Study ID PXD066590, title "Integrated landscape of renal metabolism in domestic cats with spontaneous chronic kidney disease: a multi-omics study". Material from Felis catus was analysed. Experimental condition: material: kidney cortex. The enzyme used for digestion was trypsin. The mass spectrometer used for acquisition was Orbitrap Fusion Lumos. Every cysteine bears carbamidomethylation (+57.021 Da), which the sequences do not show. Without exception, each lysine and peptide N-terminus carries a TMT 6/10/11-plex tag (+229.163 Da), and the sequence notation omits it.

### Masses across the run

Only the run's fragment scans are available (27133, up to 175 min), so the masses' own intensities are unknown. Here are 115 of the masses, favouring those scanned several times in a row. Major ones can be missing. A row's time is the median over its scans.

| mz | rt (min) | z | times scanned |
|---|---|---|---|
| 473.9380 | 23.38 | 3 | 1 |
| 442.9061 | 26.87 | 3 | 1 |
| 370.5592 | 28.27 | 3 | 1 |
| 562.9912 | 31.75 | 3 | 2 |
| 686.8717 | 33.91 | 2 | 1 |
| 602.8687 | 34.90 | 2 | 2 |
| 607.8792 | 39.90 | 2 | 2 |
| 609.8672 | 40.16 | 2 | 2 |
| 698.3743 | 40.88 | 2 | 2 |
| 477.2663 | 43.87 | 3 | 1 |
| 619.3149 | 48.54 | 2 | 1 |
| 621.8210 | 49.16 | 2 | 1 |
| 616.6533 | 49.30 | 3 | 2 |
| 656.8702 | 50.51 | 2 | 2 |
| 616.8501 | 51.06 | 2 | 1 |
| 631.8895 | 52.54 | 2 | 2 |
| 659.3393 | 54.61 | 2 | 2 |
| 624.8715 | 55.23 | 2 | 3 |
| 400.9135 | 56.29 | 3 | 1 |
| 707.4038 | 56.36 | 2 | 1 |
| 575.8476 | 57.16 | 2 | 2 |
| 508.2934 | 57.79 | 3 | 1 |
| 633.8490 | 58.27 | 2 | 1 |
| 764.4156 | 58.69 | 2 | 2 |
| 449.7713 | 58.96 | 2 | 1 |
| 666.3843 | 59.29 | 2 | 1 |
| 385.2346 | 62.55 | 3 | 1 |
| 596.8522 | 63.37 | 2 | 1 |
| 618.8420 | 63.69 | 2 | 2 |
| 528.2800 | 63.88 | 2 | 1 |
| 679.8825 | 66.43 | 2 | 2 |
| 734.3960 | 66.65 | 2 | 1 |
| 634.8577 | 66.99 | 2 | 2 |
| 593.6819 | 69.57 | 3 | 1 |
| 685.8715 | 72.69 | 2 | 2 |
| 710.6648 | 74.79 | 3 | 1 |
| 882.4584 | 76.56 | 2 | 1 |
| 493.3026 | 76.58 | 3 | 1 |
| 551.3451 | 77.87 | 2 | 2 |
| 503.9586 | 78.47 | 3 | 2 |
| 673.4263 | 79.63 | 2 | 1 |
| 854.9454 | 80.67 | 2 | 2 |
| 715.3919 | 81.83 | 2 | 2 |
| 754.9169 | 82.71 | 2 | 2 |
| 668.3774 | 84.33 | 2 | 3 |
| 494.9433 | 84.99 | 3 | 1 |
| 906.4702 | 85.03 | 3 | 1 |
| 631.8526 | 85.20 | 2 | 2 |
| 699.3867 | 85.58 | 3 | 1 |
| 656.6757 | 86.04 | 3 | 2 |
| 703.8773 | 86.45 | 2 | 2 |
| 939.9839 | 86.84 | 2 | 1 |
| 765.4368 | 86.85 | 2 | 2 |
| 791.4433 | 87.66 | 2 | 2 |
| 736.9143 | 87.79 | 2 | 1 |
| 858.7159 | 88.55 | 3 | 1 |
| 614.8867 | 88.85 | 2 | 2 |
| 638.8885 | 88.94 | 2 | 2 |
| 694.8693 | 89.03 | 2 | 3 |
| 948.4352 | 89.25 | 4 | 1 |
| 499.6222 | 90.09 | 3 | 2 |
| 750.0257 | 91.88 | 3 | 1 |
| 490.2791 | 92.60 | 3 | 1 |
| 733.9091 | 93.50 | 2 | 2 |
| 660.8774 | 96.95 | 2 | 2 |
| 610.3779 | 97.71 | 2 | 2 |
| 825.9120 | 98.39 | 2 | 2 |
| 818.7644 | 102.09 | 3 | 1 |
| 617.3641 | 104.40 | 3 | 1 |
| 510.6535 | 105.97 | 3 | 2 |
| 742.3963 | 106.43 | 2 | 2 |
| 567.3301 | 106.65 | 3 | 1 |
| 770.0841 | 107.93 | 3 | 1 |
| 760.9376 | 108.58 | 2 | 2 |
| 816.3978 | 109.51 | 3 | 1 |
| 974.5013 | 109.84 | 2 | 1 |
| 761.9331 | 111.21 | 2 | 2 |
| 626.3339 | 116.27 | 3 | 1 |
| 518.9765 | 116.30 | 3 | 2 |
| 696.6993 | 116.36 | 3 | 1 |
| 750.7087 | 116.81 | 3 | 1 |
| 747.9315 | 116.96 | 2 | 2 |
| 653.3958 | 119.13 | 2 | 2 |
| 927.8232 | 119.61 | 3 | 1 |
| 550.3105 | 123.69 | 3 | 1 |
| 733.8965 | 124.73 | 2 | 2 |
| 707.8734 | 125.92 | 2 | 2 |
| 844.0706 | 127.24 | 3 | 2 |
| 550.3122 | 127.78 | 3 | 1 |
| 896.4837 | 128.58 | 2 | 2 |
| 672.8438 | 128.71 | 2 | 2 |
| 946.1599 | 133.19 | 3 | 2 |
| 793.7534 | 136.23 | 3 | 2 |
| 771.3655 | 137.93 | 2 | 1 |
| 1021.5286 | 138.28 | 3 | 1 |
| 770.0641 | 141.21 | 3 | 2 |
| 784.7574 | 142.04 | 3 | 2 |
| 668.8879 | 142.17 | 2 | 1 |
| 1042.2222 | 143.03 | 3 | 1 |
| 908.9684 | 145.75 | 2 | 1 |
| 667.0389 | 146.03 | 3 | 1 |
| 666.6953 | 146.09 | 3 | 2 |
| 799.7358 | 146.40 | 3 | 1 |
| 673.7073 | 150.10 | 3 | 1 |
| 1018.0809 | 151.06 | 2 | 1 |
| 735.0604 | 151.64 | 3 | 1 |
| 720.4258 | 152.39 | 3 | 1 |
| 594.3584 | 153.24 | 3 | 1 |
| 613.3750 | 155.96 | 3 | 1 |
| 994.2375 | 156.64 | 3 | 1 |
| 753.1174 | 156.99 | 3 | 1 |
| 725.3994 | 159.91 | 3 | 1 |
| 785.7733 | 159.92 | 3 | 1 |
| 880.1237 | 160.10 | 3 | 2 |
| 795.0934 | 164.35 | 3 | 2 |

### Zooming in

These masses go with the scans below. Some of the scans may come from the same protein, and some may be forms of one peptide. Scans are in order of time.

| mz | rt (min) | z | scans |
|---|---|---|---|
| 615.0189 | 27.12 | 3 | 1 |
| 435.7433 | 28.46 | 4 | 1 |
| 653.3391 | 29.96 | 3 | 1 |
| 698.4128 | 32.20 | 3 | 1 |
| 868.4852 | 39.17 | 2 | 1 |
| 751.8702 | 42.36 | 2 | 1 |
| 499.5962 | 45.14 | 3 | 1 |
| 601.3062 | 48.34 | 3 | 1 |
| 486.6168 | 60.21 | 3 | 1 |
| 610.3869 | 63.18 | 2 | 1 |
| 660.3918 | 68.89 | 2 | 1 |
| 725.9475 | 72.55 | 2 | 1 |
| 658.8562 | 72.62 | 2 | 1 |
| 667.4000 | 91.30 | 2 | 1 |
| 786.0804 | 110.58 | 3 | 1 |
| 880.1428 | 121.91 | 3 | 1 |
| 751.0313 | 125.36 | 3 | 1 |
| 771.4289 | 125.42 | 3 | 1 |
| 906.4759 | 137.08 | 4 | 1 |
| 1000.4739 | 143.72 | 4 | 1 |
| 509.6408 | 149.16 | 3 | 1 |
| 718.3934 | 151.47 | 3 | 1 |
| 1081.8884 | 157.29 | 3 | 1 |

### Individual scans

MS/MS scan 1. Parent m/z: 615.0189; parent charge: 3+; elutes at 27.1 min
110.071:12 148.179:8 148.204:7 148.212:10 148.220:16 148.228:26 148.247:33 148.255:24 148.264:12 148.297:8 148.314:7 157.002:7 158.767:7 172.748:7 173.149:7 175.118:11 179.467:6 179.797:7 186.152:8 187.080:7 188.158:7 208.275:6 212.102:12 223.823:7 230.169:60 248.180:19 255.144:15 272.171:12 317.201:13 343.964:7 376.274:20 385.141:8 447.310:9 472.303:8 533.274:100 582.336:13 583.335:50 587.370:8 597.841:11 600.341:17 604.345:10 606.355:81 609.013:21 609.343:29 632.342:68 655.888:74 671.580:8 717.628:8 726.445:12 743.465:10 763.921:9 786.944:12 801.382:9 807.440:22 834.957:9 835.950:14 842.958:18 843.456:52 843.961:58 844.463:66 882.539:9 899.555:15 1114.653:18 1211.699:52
Putative IDs: {"STDVPNTGVNKPR": 0.99}
From: Plakophilin 4 (PKP4, A0ABI7YIQ3)
Ions assigned: 175.12 = y1, 272.17 = y2, 743.47 = y4, 899.56 = y6, 1114.65 = y8, 1211.70 = y9, 606.36 = y9(2+), 655.89 = y10(2+), 763.92 = y12(2+), 317.20 = b1, 533.27 = b3, 632.34 = b4, 834.96 = b12(2+), 255.14 = y2-NH3, 726.45 = y4-NH3, 882.54 = y6-NH3, 597.84 = y9-NH3(2+), 604.35 = a4, 609.01 = precursor-H2O(3+), 609.34 = precursor-NH3(3+), 212.10 = int(PN), 472.30 = int(NK), 230.17 = cleaved tag

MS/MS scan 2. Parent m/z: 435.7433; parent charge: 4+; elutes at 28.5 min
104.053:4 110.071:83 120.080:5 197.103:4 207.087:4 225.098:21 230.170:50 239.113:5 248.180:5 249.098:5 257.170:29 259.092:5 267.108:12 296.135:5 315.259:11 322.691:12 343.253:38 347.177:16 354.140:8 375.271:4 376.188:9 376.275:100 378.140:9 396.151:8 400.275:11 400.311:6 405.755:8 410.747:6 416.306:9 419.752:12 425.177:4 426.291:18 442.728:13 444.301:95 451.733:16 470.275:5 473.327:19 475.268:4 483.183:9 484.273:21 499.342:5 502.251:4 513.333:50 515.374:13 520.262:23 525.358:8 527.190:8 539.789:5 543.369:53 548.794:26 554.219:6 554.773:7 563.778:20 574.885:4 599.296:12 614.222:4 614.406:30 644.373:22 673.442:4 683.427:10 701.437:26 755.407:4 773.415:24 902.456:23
Putative IDs: {"LTVASHEEMHK": 0.99}
From: Protein S100-A9 (A0ABI7X6K8)
Ions assigned: 376.28 = y1, 513.33 = y2, 257.17 = y2(2+), 644.37 = y3, 322.69 = y3(2+), 773.42 = y4, 902.46 = y5, 451.73 = y5(2+), 520.26 = y6(2+), 347.18 = y6(3+), 563.78 = y7(2+), 376.19 = y7(3+), 599.30 = y8(2+), 343.25 = b1, 444.30 = b2, 543.37 = b3, 614.41 = b4, 701.44 = b5, 419.75 = b6(2+), 484.27 = b7(2+), 548.79 = b8(2+), 755.41 = y4-H2O, 442.73 = y5-H2O(2+), 554.77 = y7-H2O(2+), 426.29 = b2-H2O, 525.36 = b3-H2O, 683.43 = b5-H2O, 410.75 = b6-H2O(2+), 475.27 = b7-H2O(2+), 539.79 = b8-H2O(2+), 315.26 = a1, 416.31 = a2, 515.37 = a3, 673.44 = a5, 197.10 = int(SH-CO), 207.09 = int(SH-H2O), 225.10 = int(SH), 239.11 = int(HE-CO), 249.10 = int(HE-H2O), 259.09 = int(EE), 267.11 = int(HE), 296.14 = int(ASH), 354.14 = int(SHE), 378.14 = int(HEE-H2O), 396.15 = int(HEE), 425.18 = int(ASHE), 483.18 = int(SHEE), 527.19 = int(HEEM), 104.05 = imm(M), 110.07 = imm(H), 230.17 = cleaved tag

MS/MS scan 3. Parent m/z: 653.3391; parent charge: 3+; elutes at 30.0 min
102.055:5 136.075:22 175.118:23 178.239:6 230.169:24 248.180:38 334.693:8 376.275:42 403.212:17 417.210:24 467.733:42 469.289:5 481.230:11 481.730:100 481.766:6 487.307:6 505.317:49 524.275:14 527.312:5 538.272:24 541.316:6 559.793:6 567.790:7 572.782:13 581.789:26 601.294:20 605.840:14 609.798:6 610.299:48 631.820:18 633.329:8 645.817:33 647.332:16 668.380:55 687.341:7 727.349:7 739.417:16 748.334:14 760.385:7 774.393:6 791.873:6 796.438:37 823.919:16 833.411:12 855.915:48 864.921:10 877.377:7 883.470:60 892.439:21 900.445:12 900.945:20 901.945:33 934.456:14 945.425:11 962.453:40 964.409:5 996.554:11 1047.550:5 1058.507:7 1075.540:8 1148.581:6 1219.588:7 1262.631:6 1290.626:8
Putative IDs: {"RGTCEEISGAYEK": 0.99}
From: Protein AMBP (AMBP, E1CJT2)
Ions assigned: 376.28 = y1, 505.32 = y2, 668.38 = y3, 334.69 = y3(2+), 739.42 = y4, 796.44 = y5, 883.47 = y6, 996.55 = y7, 833.41 = b5, 417.21 = b5(2+), 962.45 = b6, 481.73 = b6(2+), 1075.54 = b7, 538.27 = b7(2+), 581.79 = b8(2+), 1219.59 = b9, 610.30 = b9(2+), 1290.63 = b10, 645.82 = b10(2+), 727.35 = b11(2+), 791.87 = b12(2+), 487.31 = y2-H2O, 527.31 = b3-NH3, 687.34 = b4-NH3, 945.43 = b6-NH3, 1058.51 = b7-NH3, 572.78 = b8-H2O(2+), 601.29 = b9-H2O(2+), 934.46 = a6, 1047.55 = a7, 1262.63 = a10, 647.33 = precursor-H2O(3+), 102.06 = imm(E), 136.08 = imm(Y), 230.17 = cleaved tag

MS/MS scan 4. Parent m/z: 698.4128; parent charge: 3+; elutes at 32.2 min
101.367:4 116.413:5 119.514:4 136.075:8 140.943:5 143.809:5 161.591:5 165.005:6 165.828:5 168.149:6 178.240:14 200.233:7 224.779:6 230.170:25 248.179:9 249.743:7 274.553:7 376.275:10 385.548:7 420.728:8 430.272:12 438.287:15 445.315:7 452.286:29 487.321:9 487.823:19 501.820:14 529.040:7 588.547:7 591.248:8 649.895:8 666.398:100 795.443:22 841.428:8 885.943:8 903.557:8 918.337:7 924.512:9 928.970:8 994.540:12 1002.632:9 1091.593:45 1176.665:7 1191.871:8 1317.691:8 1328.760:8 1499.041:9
Putative IDs: {"KNTTVPGAAPAAGVAPGR": 0.60}
From: Microtubule-associated protein (MAP4, A0ABI8AQJ9), if the peptide is right
Ions assigned: 795.44 = y9, 994.54 = y12, 1091.59 = y13, 903.56 = b4, 452.29 = b4(2+), 1002.63 = b5, 501.82 = b5(2+), 649.90 = b9(2+), 230.17 = cleaved tag

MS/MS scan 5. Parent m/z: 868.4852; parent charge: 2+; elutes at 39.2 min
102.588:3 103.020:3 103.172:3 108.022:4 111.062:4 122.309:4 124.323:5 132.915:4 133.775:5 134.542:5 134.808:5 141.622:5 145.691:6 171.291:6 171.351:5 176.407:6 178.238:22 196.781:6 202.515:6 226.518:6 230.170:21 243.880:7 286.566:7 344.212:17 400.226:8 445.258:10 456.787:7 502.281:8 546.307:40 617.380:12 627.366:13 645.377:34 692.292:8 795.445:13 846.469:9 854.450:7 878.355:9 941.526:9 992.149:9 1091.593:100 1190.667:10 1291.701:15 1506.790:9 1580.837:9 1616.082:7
Putative IDs: {"NTTVPGAAPAAGVAPGR": 0.90}
From: Microtubule-associated protein (MAP4, A0ABI8AQJ9)
Ions assigned: 400.23 = y4, 627.37 = y7, 795.45 = y9, 1091.59 = y13, 1190.67 = y14, 1291.70 = y15, 344.21 = b1, 445.26 = b2, 546.31 = b3, 645.38 = b4, 941.53 = b8, 617.38 = a4, 230.17 = cleaved tag

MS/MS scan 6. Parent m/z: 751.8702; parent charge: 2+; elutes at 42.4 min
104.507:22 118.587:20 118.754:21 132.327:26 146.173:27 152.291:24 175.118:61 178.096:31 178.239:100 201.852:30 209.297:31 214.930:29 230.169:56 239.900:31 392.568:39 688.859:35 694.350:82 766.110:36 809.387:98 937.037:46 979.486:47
Putative IDs: {"TAEYDVAYGER": 0.90}
From: VWFA domain-containing protein (COL6A1, A0ABI8AFY4)
Ions assigned: 175.12 = y1, 694.35 = b4, 809.39 = b5, 979.49 = b7, 230.17 = cleaved tag

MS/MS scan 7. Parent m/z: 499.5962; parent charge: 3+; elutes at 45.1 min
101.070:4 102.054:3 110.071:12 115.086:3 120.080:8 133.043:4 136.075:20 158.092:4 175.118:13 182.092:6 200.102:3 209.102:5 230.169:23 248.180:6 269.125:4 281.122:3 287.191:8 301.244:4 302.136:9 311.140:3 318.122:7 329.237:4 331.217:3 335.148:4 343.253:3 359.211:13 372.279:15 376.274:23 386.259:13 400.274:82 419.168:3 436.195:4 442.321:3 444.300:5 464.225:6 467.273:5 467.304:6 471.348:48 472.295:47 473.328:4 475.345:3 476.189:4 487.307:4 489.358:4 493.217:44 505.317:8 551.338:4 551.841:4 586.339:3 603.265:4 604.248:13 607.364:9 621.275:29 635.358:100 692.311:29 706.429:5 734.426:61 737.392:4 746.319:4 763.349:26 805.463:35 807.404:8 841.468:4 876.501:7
Putative IDs: {"ELYVAAQGTCR": 0.99}
From: Agrin (AGRN, A0ABI7YBZ4)
Ions assigned: 175.12 = y1, 335.15 = y2, 436.20 = y3, 493.22 = y4, 621.28 = y5, 311.14 = y5(2+), 692.31 = y6, 763.35 = y7, 359.21 = b1, 472.30 = b2, 635.36 = b3, 734.43 = b4, 805.46 = b5, 876.50 = b6, 158.09 = y1-NH3, 318.12 = y2-NH3, 419.17 = y3-NH3, 476.19 = y4-NH3, 603.27 = y5-H2O, 604.25 = y5-NH3, 302.14 = y5-H2O(2+), 746.32 = y7-NH3, 331.22 = a1, 444.30 = a2, 607.36 = a3, 706.43 = a4, 200.10 = int(AQ), 101.07 = imm(Q), 102.05 = imm(E), 133.04 = imm(C(cam)), 136.08 = imm(Y), 230.17 = cleaved tag

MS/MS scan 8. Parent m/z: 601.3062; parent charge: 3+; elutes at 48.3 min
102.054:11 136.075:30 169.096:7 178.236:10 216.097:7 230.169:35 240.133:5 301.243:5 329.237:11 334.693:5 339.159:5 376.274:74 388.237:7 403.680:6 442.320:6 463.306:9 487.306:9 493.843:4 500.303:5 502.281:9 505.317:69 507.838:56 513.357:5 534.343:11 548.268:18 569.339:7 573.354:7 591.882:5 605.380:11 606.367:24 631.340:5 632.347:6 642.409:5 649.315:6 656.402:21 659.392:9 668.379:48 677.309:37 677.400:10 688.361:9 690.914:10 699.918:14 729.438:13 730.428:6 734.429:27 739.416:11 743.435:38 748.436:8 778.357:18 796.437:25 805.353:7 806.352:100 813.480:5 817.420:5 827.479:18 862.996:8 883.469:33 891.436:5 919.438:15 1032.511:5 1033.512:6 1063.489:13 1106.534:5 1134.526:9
Compared with scan 3, this peptide measures about 156.10 Da lighter. Shared peaks include scan 3's y1, y2, y3, y3(2+), y4, y5 and y6. Shifted by that mass: that scan's b5 to 677.31 (b4 here), b6 to 806.35 (b5 here), b7 to 919.44 (b6 here), b9 to 1063.49 (b8 here), b10 to 1134.53 (b9 here).
Putative IDs: {"GTCEEISGAYEK": 0.99}
From: Protein AMBP (AMBP, E1CJT2)
Ions assigned: 376.27 = y1, 505.32 = y2, 668.38 = y3, 334.69 = y3(2+), 739.42 = y4, 796.44 = y5, 883.47 = y6, 388.24 = b2, 548.27 = b3, 677.31 = b4, 806.35 = b5, 919.44 = b6, 1063.49 = b8, 1134.53 = b9, 487.31 = y2-H2O, 649.32 = a4, 778.36 = a5, 891.44 = a6, 1106.53 = a9, 216.10 = int(SGA), 102.05 = imm(E), 136.08 = imm(Y), 230.17 = cleaved tag

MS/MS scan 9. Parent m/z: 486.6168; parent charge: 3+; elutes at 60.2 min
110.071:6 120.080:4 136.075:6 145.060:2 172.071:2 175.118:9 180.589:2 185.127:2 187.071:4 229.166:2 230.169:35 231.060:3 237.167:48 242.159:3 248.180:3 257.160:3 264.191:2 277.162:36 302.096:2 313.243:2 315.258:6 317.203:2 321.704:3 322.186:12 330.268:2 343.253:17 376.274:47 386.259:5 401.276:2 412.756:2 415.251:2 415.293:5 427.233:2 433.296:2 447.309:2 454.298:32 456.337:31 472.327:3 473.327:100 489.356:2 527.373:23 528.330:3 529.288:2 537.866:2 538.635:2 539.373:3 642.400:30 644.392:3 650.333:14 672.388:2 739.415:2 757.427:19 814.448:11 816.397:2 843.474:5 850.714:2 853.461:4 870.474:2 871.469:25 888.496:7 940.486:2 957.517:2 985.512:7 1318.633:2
Putative IDs: {"LLADDGGNPK": 0.99}
From: FXYD domain-containing ion transport regulator (A0ABI8A4A6)
Ions assigned: 376.27 = y1, 473.33 = y2, 237.17 = y2(2+), 644.39 = y4, 343.25 = b1, 456.34 = b2, 527.37 = b3, 642.40 = b4, 757.43 = b5, 814.45 = b6, 871.47 = b7, 985.51 = b8, 739.42 = b5-H2O, 853.46 = b7-H2O, 315.26 = a1, 843.47 = a7, 957.52 = a8, 172.07 = int(GN), 185.13 = int(LA), 187.07 = int(AD), 231.06 = int(DD), 302.10 = int(ADD), 230.17 = cleaved tag

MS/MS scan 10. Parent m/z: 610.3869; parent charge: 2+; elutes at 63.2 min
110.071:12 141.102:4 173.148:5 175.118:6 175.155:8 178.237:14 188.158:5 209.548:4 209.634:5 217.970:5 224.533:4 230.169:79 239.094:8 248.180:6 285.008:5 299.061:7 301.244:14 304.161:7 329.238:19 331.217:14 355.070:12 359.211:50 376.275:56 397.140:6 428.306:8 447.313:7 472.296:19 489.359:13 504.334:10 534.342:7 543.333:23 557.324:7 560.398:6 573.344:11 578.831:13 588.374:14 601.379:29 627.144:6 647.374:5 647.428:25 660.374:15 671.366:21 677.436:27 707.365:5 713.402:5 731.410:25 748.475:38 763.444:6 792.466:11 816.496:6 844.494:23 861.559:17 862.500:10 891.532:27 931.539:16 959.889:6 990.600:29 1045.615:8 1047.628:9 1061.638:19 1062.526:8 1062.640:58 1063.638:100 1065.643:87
Putative IDs: {"ELTSALK": 0.99}
From: Annexin (ANXA2, A0ABI8A2I2)
Ions assigned: 376.28 = y1, 489.36 = y2, 560.40 = y3, 647.43 = y4, 748.48 = y5, 861.56 = y6, 359.21 = b1, 472.30 = b2, 573.34 = b3, 660.37 = b4, 731.41 = b5, 844.49 = b6, 713.40 = b5-H2O, 331.22 = a1, 816.50 = a6, 601.38 = precursor-H2O(2+), 230.17 = cleaved tag

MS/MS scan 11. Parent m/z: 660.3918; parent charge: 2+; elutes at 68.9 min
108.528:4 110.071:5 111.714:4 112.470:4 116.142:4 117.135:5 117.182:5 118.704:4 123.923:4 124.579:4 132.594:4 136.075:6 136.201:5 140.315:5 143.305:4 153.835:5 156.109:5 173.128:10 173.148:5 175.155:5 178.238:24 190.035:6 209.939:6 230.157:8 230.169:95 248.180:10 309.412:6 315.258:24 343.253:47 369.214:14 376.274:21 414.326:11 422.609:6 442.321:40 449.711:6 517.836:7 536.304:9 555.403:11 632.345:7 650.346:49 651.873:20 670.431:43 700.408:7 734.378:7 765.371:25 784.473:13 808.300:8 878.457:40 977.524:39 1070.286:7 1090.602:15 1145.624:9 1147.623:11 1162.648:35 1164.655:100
Putative IDs: {"LVLDNCK": 0.99}
From: a variant or close relative of Acidic leucine-rich nuclear phosphoprotein 32 family member (ANP32A, A0ABI7Z2A4)
Ions assigned: 376.27 = y1, 536.30 = y2, 650.35 = y3, 765.37 = y4, 878.46 = y5, 977.52 = y6, 343.25 = b1, 442.32 = b2, 555.40 = b3, 670.43 = b4, 784.47 = b5, 632.35 = y3-H2O, 315.26 = a1, 414.33 = a2, 651.87 = precursor-NH3(2+), 230.17 = cleaved tag

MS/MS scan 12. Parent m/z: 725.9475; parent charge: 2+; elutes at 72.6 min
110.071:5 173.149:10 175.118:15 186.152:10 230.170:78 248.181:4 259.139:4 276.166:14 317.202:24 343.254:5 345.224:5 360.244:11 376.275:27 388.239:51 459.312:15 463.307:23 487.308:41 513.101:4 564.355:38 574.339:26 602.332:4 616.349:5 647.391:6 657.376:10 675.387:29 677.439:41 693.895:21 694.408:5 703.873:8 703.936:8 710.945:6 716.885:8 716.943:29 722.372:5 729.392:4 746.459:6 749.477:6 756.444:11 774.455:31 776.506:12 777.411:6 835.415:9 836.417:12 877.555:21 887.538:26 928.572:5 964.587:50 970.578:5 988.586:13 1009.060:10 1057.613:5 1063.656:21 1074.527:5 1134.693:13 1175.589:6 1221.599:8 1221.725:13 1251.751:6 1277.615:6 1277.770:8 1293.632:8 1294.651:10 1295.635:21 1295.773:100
Putative IDs: {"SAVSTVLTSK": 0.99}
From: Hemoglobin subunit alpha (HBA, P07405) (or a close relative)
Ions assigned: 376.28 = y1, 463.31 = y2, 564.36 = y3, 677.44 = y4, 776.51 = y5, 877.56 = y6, 964.59 = y7, 1063.66 = y8, 1134.69 = y9, 317.20 = b1, 388.24 = b2, 487.31 = b3, 574.34 = b4, 675.39 = b5, 774.46 = b6, 887.54 = b7, 988.59 = b8, 657.38 = b5-H2O, 756.44 = b6-H2O, 970.58 = b8-H2O, 1057.61 = b9-H2O, 360.24 = a2, 459.31 = a3, 647.39 = a5, 746.46 = a6, 716.94 = precursor-H2O(2+), 230.17 = cleaved tag

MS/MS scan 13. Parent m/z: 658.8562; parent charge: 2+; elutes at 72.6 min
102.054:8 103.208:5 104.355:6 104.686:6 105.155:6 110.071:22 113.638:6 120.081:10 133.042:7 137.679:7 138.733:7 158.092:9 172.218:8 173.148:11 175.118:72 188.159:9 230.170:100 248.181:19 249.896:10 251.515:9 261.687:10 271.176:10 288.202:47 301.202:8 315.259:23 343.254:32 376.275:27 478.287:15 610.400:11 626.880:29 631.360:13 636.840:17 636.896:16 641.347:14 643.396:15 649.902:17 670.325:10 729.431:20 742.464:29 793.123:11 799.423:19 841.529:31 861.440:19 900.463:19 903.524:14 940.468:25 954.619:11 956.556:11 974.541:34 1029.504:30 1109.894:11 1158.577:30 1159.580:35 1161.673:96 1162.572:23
Putative IDs: {"FTYTGTELR": 0.99}
From: Lys-63-specific deubiquitinase (BRCC3, A0ABI7VXB3)
Ions assigned: 175.12 = y1, 288.20 = y2, 940.47 = y8, 478.29 = b2, 641.35 = b3, 799.42 = b5, 900.46 = b6, 1029.50 = b7, 158.09 = y1-NH3, 271.18 = y2-NH3, 102.05 = imm(E), 120.08 = imm(F), 230.17 = cleaved tag

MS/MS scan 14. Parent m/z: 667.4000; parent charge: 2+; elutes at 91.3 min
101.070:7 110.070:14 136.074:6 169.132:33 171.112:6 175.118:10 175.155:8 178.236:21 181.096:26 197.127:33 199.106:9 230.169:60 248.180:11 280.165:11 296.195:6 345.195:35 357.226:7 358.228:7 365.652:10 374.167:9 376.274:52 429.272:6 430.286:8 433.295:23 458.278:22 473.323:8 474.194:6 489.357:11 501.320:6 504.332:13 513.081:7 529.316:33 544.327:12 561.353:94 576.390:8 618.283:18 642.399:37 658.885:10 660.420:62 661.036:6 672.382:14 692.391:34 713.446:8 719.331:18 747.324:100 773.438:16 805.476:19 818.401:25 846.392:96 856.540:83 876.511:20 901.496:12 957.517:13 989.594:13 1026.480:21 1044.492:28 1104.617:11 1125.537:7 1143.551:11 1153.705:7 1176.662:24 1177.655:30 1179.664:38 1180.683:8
Putative IDs: {"DLALMQGK": 0.99}
From: Aminomethyltransferase (AMT, A0ABI7ZV58)
Ions assigned: 376.27 = y1, 433.30 = y2, 561.35 = y3, 692.39 = y4, 805.48 = y5, 876.51 = y6, 989.59 = y7, 345.20 = b1, 458.28 = b2, 529.32 = b3, 642.40 = b4, 773.44 = b5, 901.50 = b6, 544.33 = y3-NH3, 430.29 = a2, 501.32 = a3, 658.89 = precursor-NH3(2+), 101.07 = imm(Q), 230.17 = cleaved tag

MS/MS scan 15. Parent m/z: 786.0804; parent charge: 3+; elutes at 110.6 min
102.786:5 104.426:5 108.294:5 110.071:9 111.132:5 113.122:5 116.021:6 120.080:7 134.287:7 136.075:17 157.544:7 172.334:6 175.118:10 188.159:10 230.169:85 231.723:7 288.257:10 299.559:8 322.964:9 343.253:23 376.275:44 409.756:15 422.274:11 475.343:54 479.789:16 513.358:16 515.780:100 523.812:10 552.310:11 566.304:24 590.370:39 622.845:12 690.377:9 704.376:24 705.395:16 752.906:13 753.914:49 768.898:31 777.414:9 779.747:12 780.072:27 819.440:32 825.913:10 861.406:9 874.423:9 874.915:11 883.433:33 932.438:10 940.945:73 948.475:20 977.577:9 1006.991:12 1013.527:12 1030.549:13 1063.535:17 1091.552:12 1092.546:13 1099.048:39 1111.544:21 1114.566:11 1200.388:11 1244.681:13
Putative IDs: {"LGLMRDDTIYENDDVK at M+1": 0.99}
From: Cytochrome b-c1 complex subunit 7 (UQCRB, A0ABI7YQP3)
Ions assigned: 376.28 = y1, 475.34 = y2, 590.37 = y3, 705.40 = y4, 819.44 = y5, 948.48 = y6, 1111.54 = y7, 1006.99 = y15(2+), 343.25 = b1, 513.36 = b3, 1030.55 = b7, 515.78 = b7(2+), 566.30 = b8(2+), 1244.68 = b9, 622.85 = b9(2+), 704.38 = b10(2+), 768.90 = b11(2+), 825.91 = b12(2+), 883.43 = b13(2+), 940.95 = b14(2+), 1013.53 = b7-NH3, 1114.57 = b8-NH3, 874.42 = b13-H2O(2+), 874.92 = b13-NH3(2+), 932.44 = b14-NH3(2+), 779.75 = precursor-H2O(3+), 780.07 = precursor-NH3(3+), 136.08 = imm(Y), 230.17 = cleaved tag

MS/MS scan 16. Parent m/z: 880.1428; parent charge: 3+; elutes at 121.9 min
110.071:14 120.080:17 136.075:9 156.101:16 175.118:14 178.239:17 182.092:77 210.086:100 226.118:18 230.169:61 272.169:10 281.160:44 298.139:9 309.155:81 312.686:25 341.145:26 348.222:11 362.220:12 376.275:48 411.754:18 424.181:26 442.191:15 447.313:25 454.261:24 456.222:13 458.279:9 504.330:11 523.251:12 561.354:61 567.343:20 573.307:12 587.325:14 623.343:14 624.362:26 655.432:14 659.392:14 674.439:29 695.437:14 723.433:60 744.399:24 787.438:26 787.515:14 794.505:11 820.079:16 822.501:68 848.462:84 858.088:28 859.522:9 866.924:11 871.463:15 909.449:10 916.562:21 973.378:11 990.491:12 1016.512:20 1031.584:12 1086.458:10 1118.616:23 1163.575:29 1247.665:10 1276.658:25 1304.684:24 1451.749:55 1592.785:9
Putative IDs: {"SHIGVVPQDTVLFNDTVANNIR": 0.99}
From: ATP-binding cassette sub-family B member 6 (ABCB6, A0ABI7ZZ89)
Ions assigned: 175.12 = y1, 587.33 = y5, 787.44 = y7, 1016.51 = y9, 1163.58 = y10, 1276.66 = y11, 454.26 = b2, 567.34 = b3, 624.36 = b4, 312.69 = b4(2+), 723.43 = b5, 362.22 = b5(2+), 822.50 = b6, 411.75 = b6(2+), 573.31 = b9-NH3(2+), 623.34 = b10-H2O(2+), 695.44 = a5, 794.51 = a6, 341.15 = int(PQD), 442.19 = int(PQDT), 110.07 = imm(H), 120.08 = imm(F), 230.17 = cleaved tag

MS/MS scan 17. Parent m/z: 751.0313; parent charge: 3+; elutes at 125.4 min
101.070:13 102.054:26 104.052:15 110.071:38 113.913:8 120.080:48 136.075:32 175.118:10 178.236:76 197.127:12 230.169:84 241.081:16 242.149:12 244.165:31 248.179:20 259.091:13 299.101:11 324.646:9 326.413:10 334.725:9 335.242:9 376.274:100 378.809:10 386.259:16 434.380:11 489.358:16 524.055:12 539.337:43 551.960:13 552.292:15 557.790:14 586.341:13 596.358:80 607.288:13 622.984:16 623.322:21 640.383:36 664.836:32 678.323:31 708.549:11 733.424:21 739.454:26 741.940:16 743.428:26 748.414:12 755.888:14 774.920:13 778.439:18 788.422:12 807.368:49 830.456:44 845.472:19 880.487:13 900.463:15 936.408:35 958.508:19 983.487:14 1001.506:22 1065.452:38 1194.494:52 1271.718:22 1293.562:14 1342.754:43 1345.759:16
Putative IDs: {"DDFAEEEEVQSFGYK": 0.99}
From: Collectin-12 (COLEC12, A0ABI7WJV5)
Ions assigned: 376.27 = y1, 539.34 = y2, 596.36 = y3, 743.43 = y4, 830.46 = y5, 958.51 = y6, 607.29 = b3, 678.32 = b4, 807.37 = b5, 936.41 = b6, 1065.45 = b7, 1194.49 = b8, 1293.56 = b9, 101.07 = imm(Q), 102.05 = imm(E), 120.08 = imm(F), 136.08 = imm(Y), 230.17 = cleaved tag

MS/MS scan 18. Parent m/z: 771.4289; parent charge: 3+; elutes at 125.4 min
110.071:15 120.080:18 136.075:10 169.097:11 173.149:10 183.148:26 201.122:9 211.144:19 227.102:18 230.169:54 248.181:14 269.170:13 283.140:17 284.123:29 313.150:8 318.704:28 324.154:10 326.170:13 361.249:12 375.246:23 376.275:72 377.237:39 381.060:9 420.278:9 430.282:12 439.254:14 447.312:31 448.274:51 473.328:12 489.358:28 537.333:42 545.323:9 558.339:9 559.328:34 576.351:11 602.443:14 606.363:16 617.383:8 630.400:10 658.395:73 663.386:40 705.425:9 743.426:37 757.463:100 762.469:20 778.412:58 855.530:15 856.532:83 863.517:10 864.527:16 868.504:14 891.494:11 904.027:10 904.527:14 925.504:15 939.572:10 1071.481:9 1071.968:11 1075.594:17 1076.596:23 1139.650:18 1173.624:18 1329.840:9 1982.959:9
Putative IDs: {"TVEVVVPADPANLDSEAK": 0.99}
From: acetyl-CoA carboxylase (ACACB, A0ABI8AE72)
Ions assigned: 376.28 = y1, 447.31 = y2, 576.35 = y3, 663.39 = y4, 778.41 = y5, 891.49 = y6, 1173.62 = y9, 430.28 = b2, 559.33 = b3, 658.40 = b4, 757.46 = b5, 856.53 = b6, 1139.65 = b9, 558.34 = y3-H2O, 630.40 = a4, 169.10 = int(PA), 283.14 = int(PAN), 284.12 = int(PAD), 230.17 = cleaved tag
Probable second peptide in the scan: LGHVLVVDEADKAPTNVTCILK, 4+, precursor 770.70. Ions: 489.36 = y2, 537.33 = b3, 602.44 = y3, 762.47 = y4, 863.52 = y5

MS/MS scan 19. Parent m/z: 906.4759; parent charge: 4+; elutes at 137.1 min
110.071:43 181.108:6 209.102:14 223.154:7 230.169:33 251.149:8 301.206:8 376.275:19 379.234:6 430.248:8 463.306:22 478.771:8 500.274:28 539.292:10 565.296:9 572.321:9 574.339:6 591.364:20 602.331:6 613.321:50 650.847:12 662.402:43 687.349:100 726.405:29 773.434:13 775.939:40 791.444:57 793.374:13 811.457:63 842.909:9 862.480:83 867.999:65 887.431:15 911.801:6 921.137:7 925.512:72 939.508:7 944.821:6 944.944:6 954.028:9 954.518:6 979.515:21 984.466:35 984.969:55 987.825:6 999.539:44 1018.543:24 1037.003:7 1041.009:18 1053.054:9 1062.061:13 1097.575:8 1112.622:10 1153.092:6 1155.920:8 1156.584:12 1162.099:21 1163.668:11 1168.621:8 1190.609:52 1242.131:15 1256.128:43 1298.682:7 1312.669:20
Putative IDs: {"AEAADLRPGDIIVAIN(+0.98)GESAEGMLHAEAQSK": 0.90}
From: PDZ and LIM domain protein 2 (A0ABI8A1V2)
Ions assigned: 376.28 = y1, 463.31 = y2, 591.36 = y3, 662.40 = y4, 791.44 = y5, 862.48 = y6, 999.54 = y7, 500.27 = y7(2+), 1112.62 = y8, 650.85 = y10(2+), 887.43 = y15(2+), 944.94 = y16(2+), 1037.00 = y18(2+), 979.52 = y26(3+), 301.21 = b1, 430.25 = b2, 572.32 = b4, 687.35 = b5, 478.77 = b7(2+), 613.32 = b10(2+), 726.41 = b12(2+), 775.94 = b13(2+), 811.46 = b14(2+), 868.00 = b15(2+), 925.51 = b16(2+), 954.03 = b17(2+), 1018.54 = b18(2+), 1062.06 = b19(2+), 1097.58 = b20(2+), 1162.10 = b21(2+), 1190.61 = b22(2+), 1256.13 = b23(2+), 1312.67 = b24(2+), 921.14 = b25(3+), 944.82 = b26(3+), 987.83 = b27(3+), 223.15 = y2-H2O(2+), 574.34 = y3-NH3, 773.43 = y5-H2O, 939.51 = b7-NH3, 1053.05 = b19-H2O(2+), 1153.09 = b21-H2O(2+), 181.11 = int(HA-CO), 209.10 = int(HA), 251.15 = int(LH), 110.07 = imm(H), 230.17 = cleaved tag, 954.52 = b17(2+) iso1

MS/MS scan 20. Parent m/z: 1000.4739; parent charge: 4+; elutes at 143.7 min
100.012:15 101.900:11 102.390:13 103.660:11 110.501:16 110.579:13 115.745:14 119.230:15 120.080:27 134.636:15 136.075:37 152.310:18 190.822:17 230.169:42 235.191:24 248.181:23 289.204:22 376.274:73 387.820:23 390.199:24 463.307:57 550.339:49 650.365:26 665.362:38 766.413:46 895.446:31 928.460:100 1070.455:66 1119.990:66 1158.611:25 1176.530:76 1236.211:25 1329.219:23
Putative IDs: {"SGIYYDPDCSSENLDHGVLVVGYGFEETDSSK at M+1": 0.90}
From: Cathepsin L1 (LOC101086605, A0ABI7WP54)
Ions assigned: 376.27 = y1, 463.31 = y2, 550.34 = y3, 665.36 = y4, 766.41 = y5, 895.45 = y6, 650.37 = b4, 928.46 = b6, 1070.46 = b17(2+), 1119.99 = b18(2+), 1176.53 = b19(2+), 289.20 = a1, 120.08 = imm(F), 136.08 = imm(Y), 230.17 = cleaved tag

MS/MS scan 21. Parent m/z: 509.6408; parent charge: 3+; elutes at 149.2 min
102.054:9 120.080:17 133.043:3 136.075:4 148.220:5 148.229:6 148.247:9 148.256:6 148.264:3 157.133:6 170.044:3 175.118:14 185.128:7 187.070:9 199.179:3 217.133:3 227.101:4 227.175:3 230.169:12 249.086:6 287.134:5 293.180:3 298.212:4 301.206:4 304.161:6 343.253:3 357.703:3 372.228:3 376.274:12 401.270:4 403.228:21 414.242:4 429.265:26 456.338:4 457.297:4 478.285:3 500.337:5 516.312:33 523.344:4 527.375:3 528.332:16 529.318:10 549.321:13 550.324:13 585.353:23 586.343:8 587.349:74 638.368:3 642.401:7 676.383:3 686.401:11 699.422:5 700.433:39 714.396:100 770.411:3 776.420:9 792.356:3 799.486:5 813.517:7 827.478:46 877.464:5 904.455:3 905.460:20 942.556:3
Putative IDs: {"AQVGELLALVER": 0.99}
From: AIG1-type G domain-containing protein (LOC101094088, A0ABI8AA77)
Ions assigned: 175.12 = y1, 304.16 = y2, 403.23 = y3, 516.31 = y4, 587.35 = y5, 700.43 = y6, 813.52 = y7, 942.56 = y8, 301.21 = b1, 429.27 = b2, 528.33 = b3, 585.35 = b4, 714.40 = b5, 827.48 = b6, 287.13 = y2-NH3, 401.27 = a2, 500.34 = a3, 686.40 = a5, 799.49 = a6, 157.13 = int(LA-CO), 185.13 = int(LA), 187.07 = int(GE), 199.18 = int(LL-CO), 227.18 = int(LL), 298.21 = int(LLA), 102.05 = imm(E), 230.17 = cleaved tag

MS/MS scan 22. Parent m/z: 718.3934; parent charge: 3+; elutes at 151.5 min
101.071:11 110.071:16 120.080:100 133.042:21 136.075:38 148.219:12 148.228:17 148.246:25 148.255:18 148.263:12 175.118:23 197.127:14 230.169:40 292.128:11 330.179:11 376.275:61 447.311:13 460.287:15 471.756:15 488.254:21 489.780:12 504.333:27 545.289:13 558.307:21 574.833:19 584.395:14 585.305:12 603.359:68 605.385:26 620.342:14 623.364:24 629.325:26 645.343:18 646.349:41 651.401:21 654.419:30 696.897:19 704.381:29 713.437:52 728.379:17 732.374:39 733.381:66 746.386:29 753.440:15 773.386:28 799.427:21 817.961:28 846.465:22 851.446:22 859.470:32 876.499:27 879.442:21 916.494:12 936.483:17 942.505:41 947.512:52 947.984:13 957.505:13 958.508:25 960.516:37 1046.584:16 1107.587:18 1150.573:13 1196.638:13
Putative IDs: {"N(+0.98)VNSTLTFVTLSGELTAR": 0.55, "NVN(+0.98)STLTFVTLSGELTAR": 0.45}
From: Phenazine biosynthesis like protein domain containing (PBLD, A0ABI7ZBV2)
Ions assigned for the first candidate: 175.12 = y1, 460.29 = y4, 646.35 = y6, 733.38 = y7, 846.47 = y8, 947.51 = y9, 1046.58 = y10, 558.31 = b3, 645.34 = b4, 746.39 = b5, 859.47 = b6, 960.52 = b7, 1107.59 = b8, 330.18 = y3-NH3, 629.33 = y6-NH3, 728.38 = b5-H2O, 942.51 = b7-H2O, 120.08 = imm(F), 230.17 = cleaved tag

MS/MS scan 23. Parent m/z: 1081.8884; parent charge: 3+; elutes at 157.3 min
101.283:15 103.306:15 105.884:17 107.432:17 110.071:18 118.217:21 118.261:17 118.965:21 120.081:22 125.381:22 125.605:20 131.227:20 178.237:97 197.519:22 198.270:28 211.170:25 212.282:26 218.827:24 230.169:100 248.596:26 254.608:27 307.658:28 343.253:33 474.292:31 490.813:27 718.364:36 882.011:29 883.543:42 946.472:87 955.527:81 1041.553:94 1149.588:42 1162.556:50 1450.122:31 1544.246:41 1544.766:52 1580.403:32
Putative IDs: {"IMEDLDTN(+0.98)GDKELNFEEFSILVGR": 0.85}
From: Protein S100-A9 (A0ABI7X6K8)
Ions assigned: 955.53 = y14(2+), 1041.55 = y16(2+), 1149.59 = y18(2+), 343.25 = b1, 474.29 = b2, 718.36 = b4, 946.47 = b6, 1162.56 = b8, 120.08 = imm(F), 230.17 = cleaved tag

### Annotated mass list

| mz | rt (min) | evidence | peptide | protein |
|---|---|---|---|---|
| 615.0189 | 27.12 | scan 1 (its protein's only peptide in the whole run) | STDVPNTGVNKPR | PKP4 (rests on one peptide) |
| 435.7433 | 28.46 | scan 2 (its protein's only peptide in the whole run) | LTVASHEEMHK | Protein S100-A9 (A0ABI7X6K8) (rests on one peptide) |
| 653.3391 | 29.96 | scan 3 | RGTCEEISGAYEK | AMBP |
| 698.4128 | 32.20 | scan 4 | KNTTVPGAAPAAGVAPGR (uncertain) | MAP4, if the peptide is right |
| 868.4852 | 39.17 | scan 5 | NTTVPGAAPAAGVAPGR | MAP4 |
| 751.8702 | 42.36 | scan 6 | TAEYDVAYGER | COL6A1 |
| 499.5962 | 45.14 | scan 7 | ELYVAAQGTCR | AGRN |
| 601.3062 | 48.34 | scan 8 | GTCEEISGAYEK | AMBP |
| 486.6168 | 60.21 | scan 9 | LLADDGGNPK | FXYD domain-containing ion transport regulator (A0ABI8A4A6) |
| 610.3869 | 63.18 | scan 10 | ELTSALK | ANXA2 |
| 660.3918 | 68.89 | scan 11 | LVLDNCK | a variant or close relative of ANP32A |
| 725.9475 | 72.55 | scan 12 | SAVSTVLTSK | HBA (or a close relative) |
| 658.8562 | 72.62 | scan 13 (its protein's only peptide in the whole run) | FTYTGTELR | BRCC3 (rests on one peptide) |
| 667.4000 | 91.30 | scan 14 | DLALMQGK | AMT |
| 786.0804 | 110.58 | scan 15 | LGLMRDDTIYENDDVK at M+1 | UQCRB |
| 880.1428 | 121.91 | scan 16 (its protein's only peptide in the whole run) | SHIGVVPQDTVLFNDTVANNIR | ABCB6 (rests on one peptide) |
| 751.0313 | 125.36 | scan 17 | DDFAEEEEVQSFGYK | COLEC12 |
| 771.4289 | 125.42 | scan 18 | TVEVVVPADPANLDSEAK | ACACB |
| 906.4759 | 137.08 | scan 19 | AEAADLRPGDIIVAIN(+0.98)GESAEGMLHAEAQSK | PDZ and LIM domain protein 2 (A0ABI8A1V2) |
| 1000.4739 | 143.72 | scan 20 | SGIYYDPDCSSENLDHGVLVVGYGFEETDSSK at M+1 | Cathepsin L1 (A0ABI7WP54) |
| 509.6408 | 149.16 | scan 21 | AQVGELLALVER | AIG1-type G domain-containing protein (A0ABI8AA77) |
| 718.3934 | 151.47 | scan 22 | N(+0.98)VNSTLTFVTLSGELTAR (site uncertain) | PBLD |
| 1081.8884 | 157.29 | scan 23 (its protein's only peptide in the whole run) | IMEDLDTN(+0.98)GDKELNFEEFSILVGR | Protein S100-A9 (A0ABI7X6K8) (rests on one peptide) |

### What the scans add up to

- Scans 2 and 23: 2 peptides of Protein S100-A9 (A0ABI7X6K8). These scans cover residues 138-172 of its 211 residues.
- Scans 3 and 8: 2 peptides of Protein AMBP (AMBP, E1CJT2). These scans cover residues 88-100 of its 352 residues.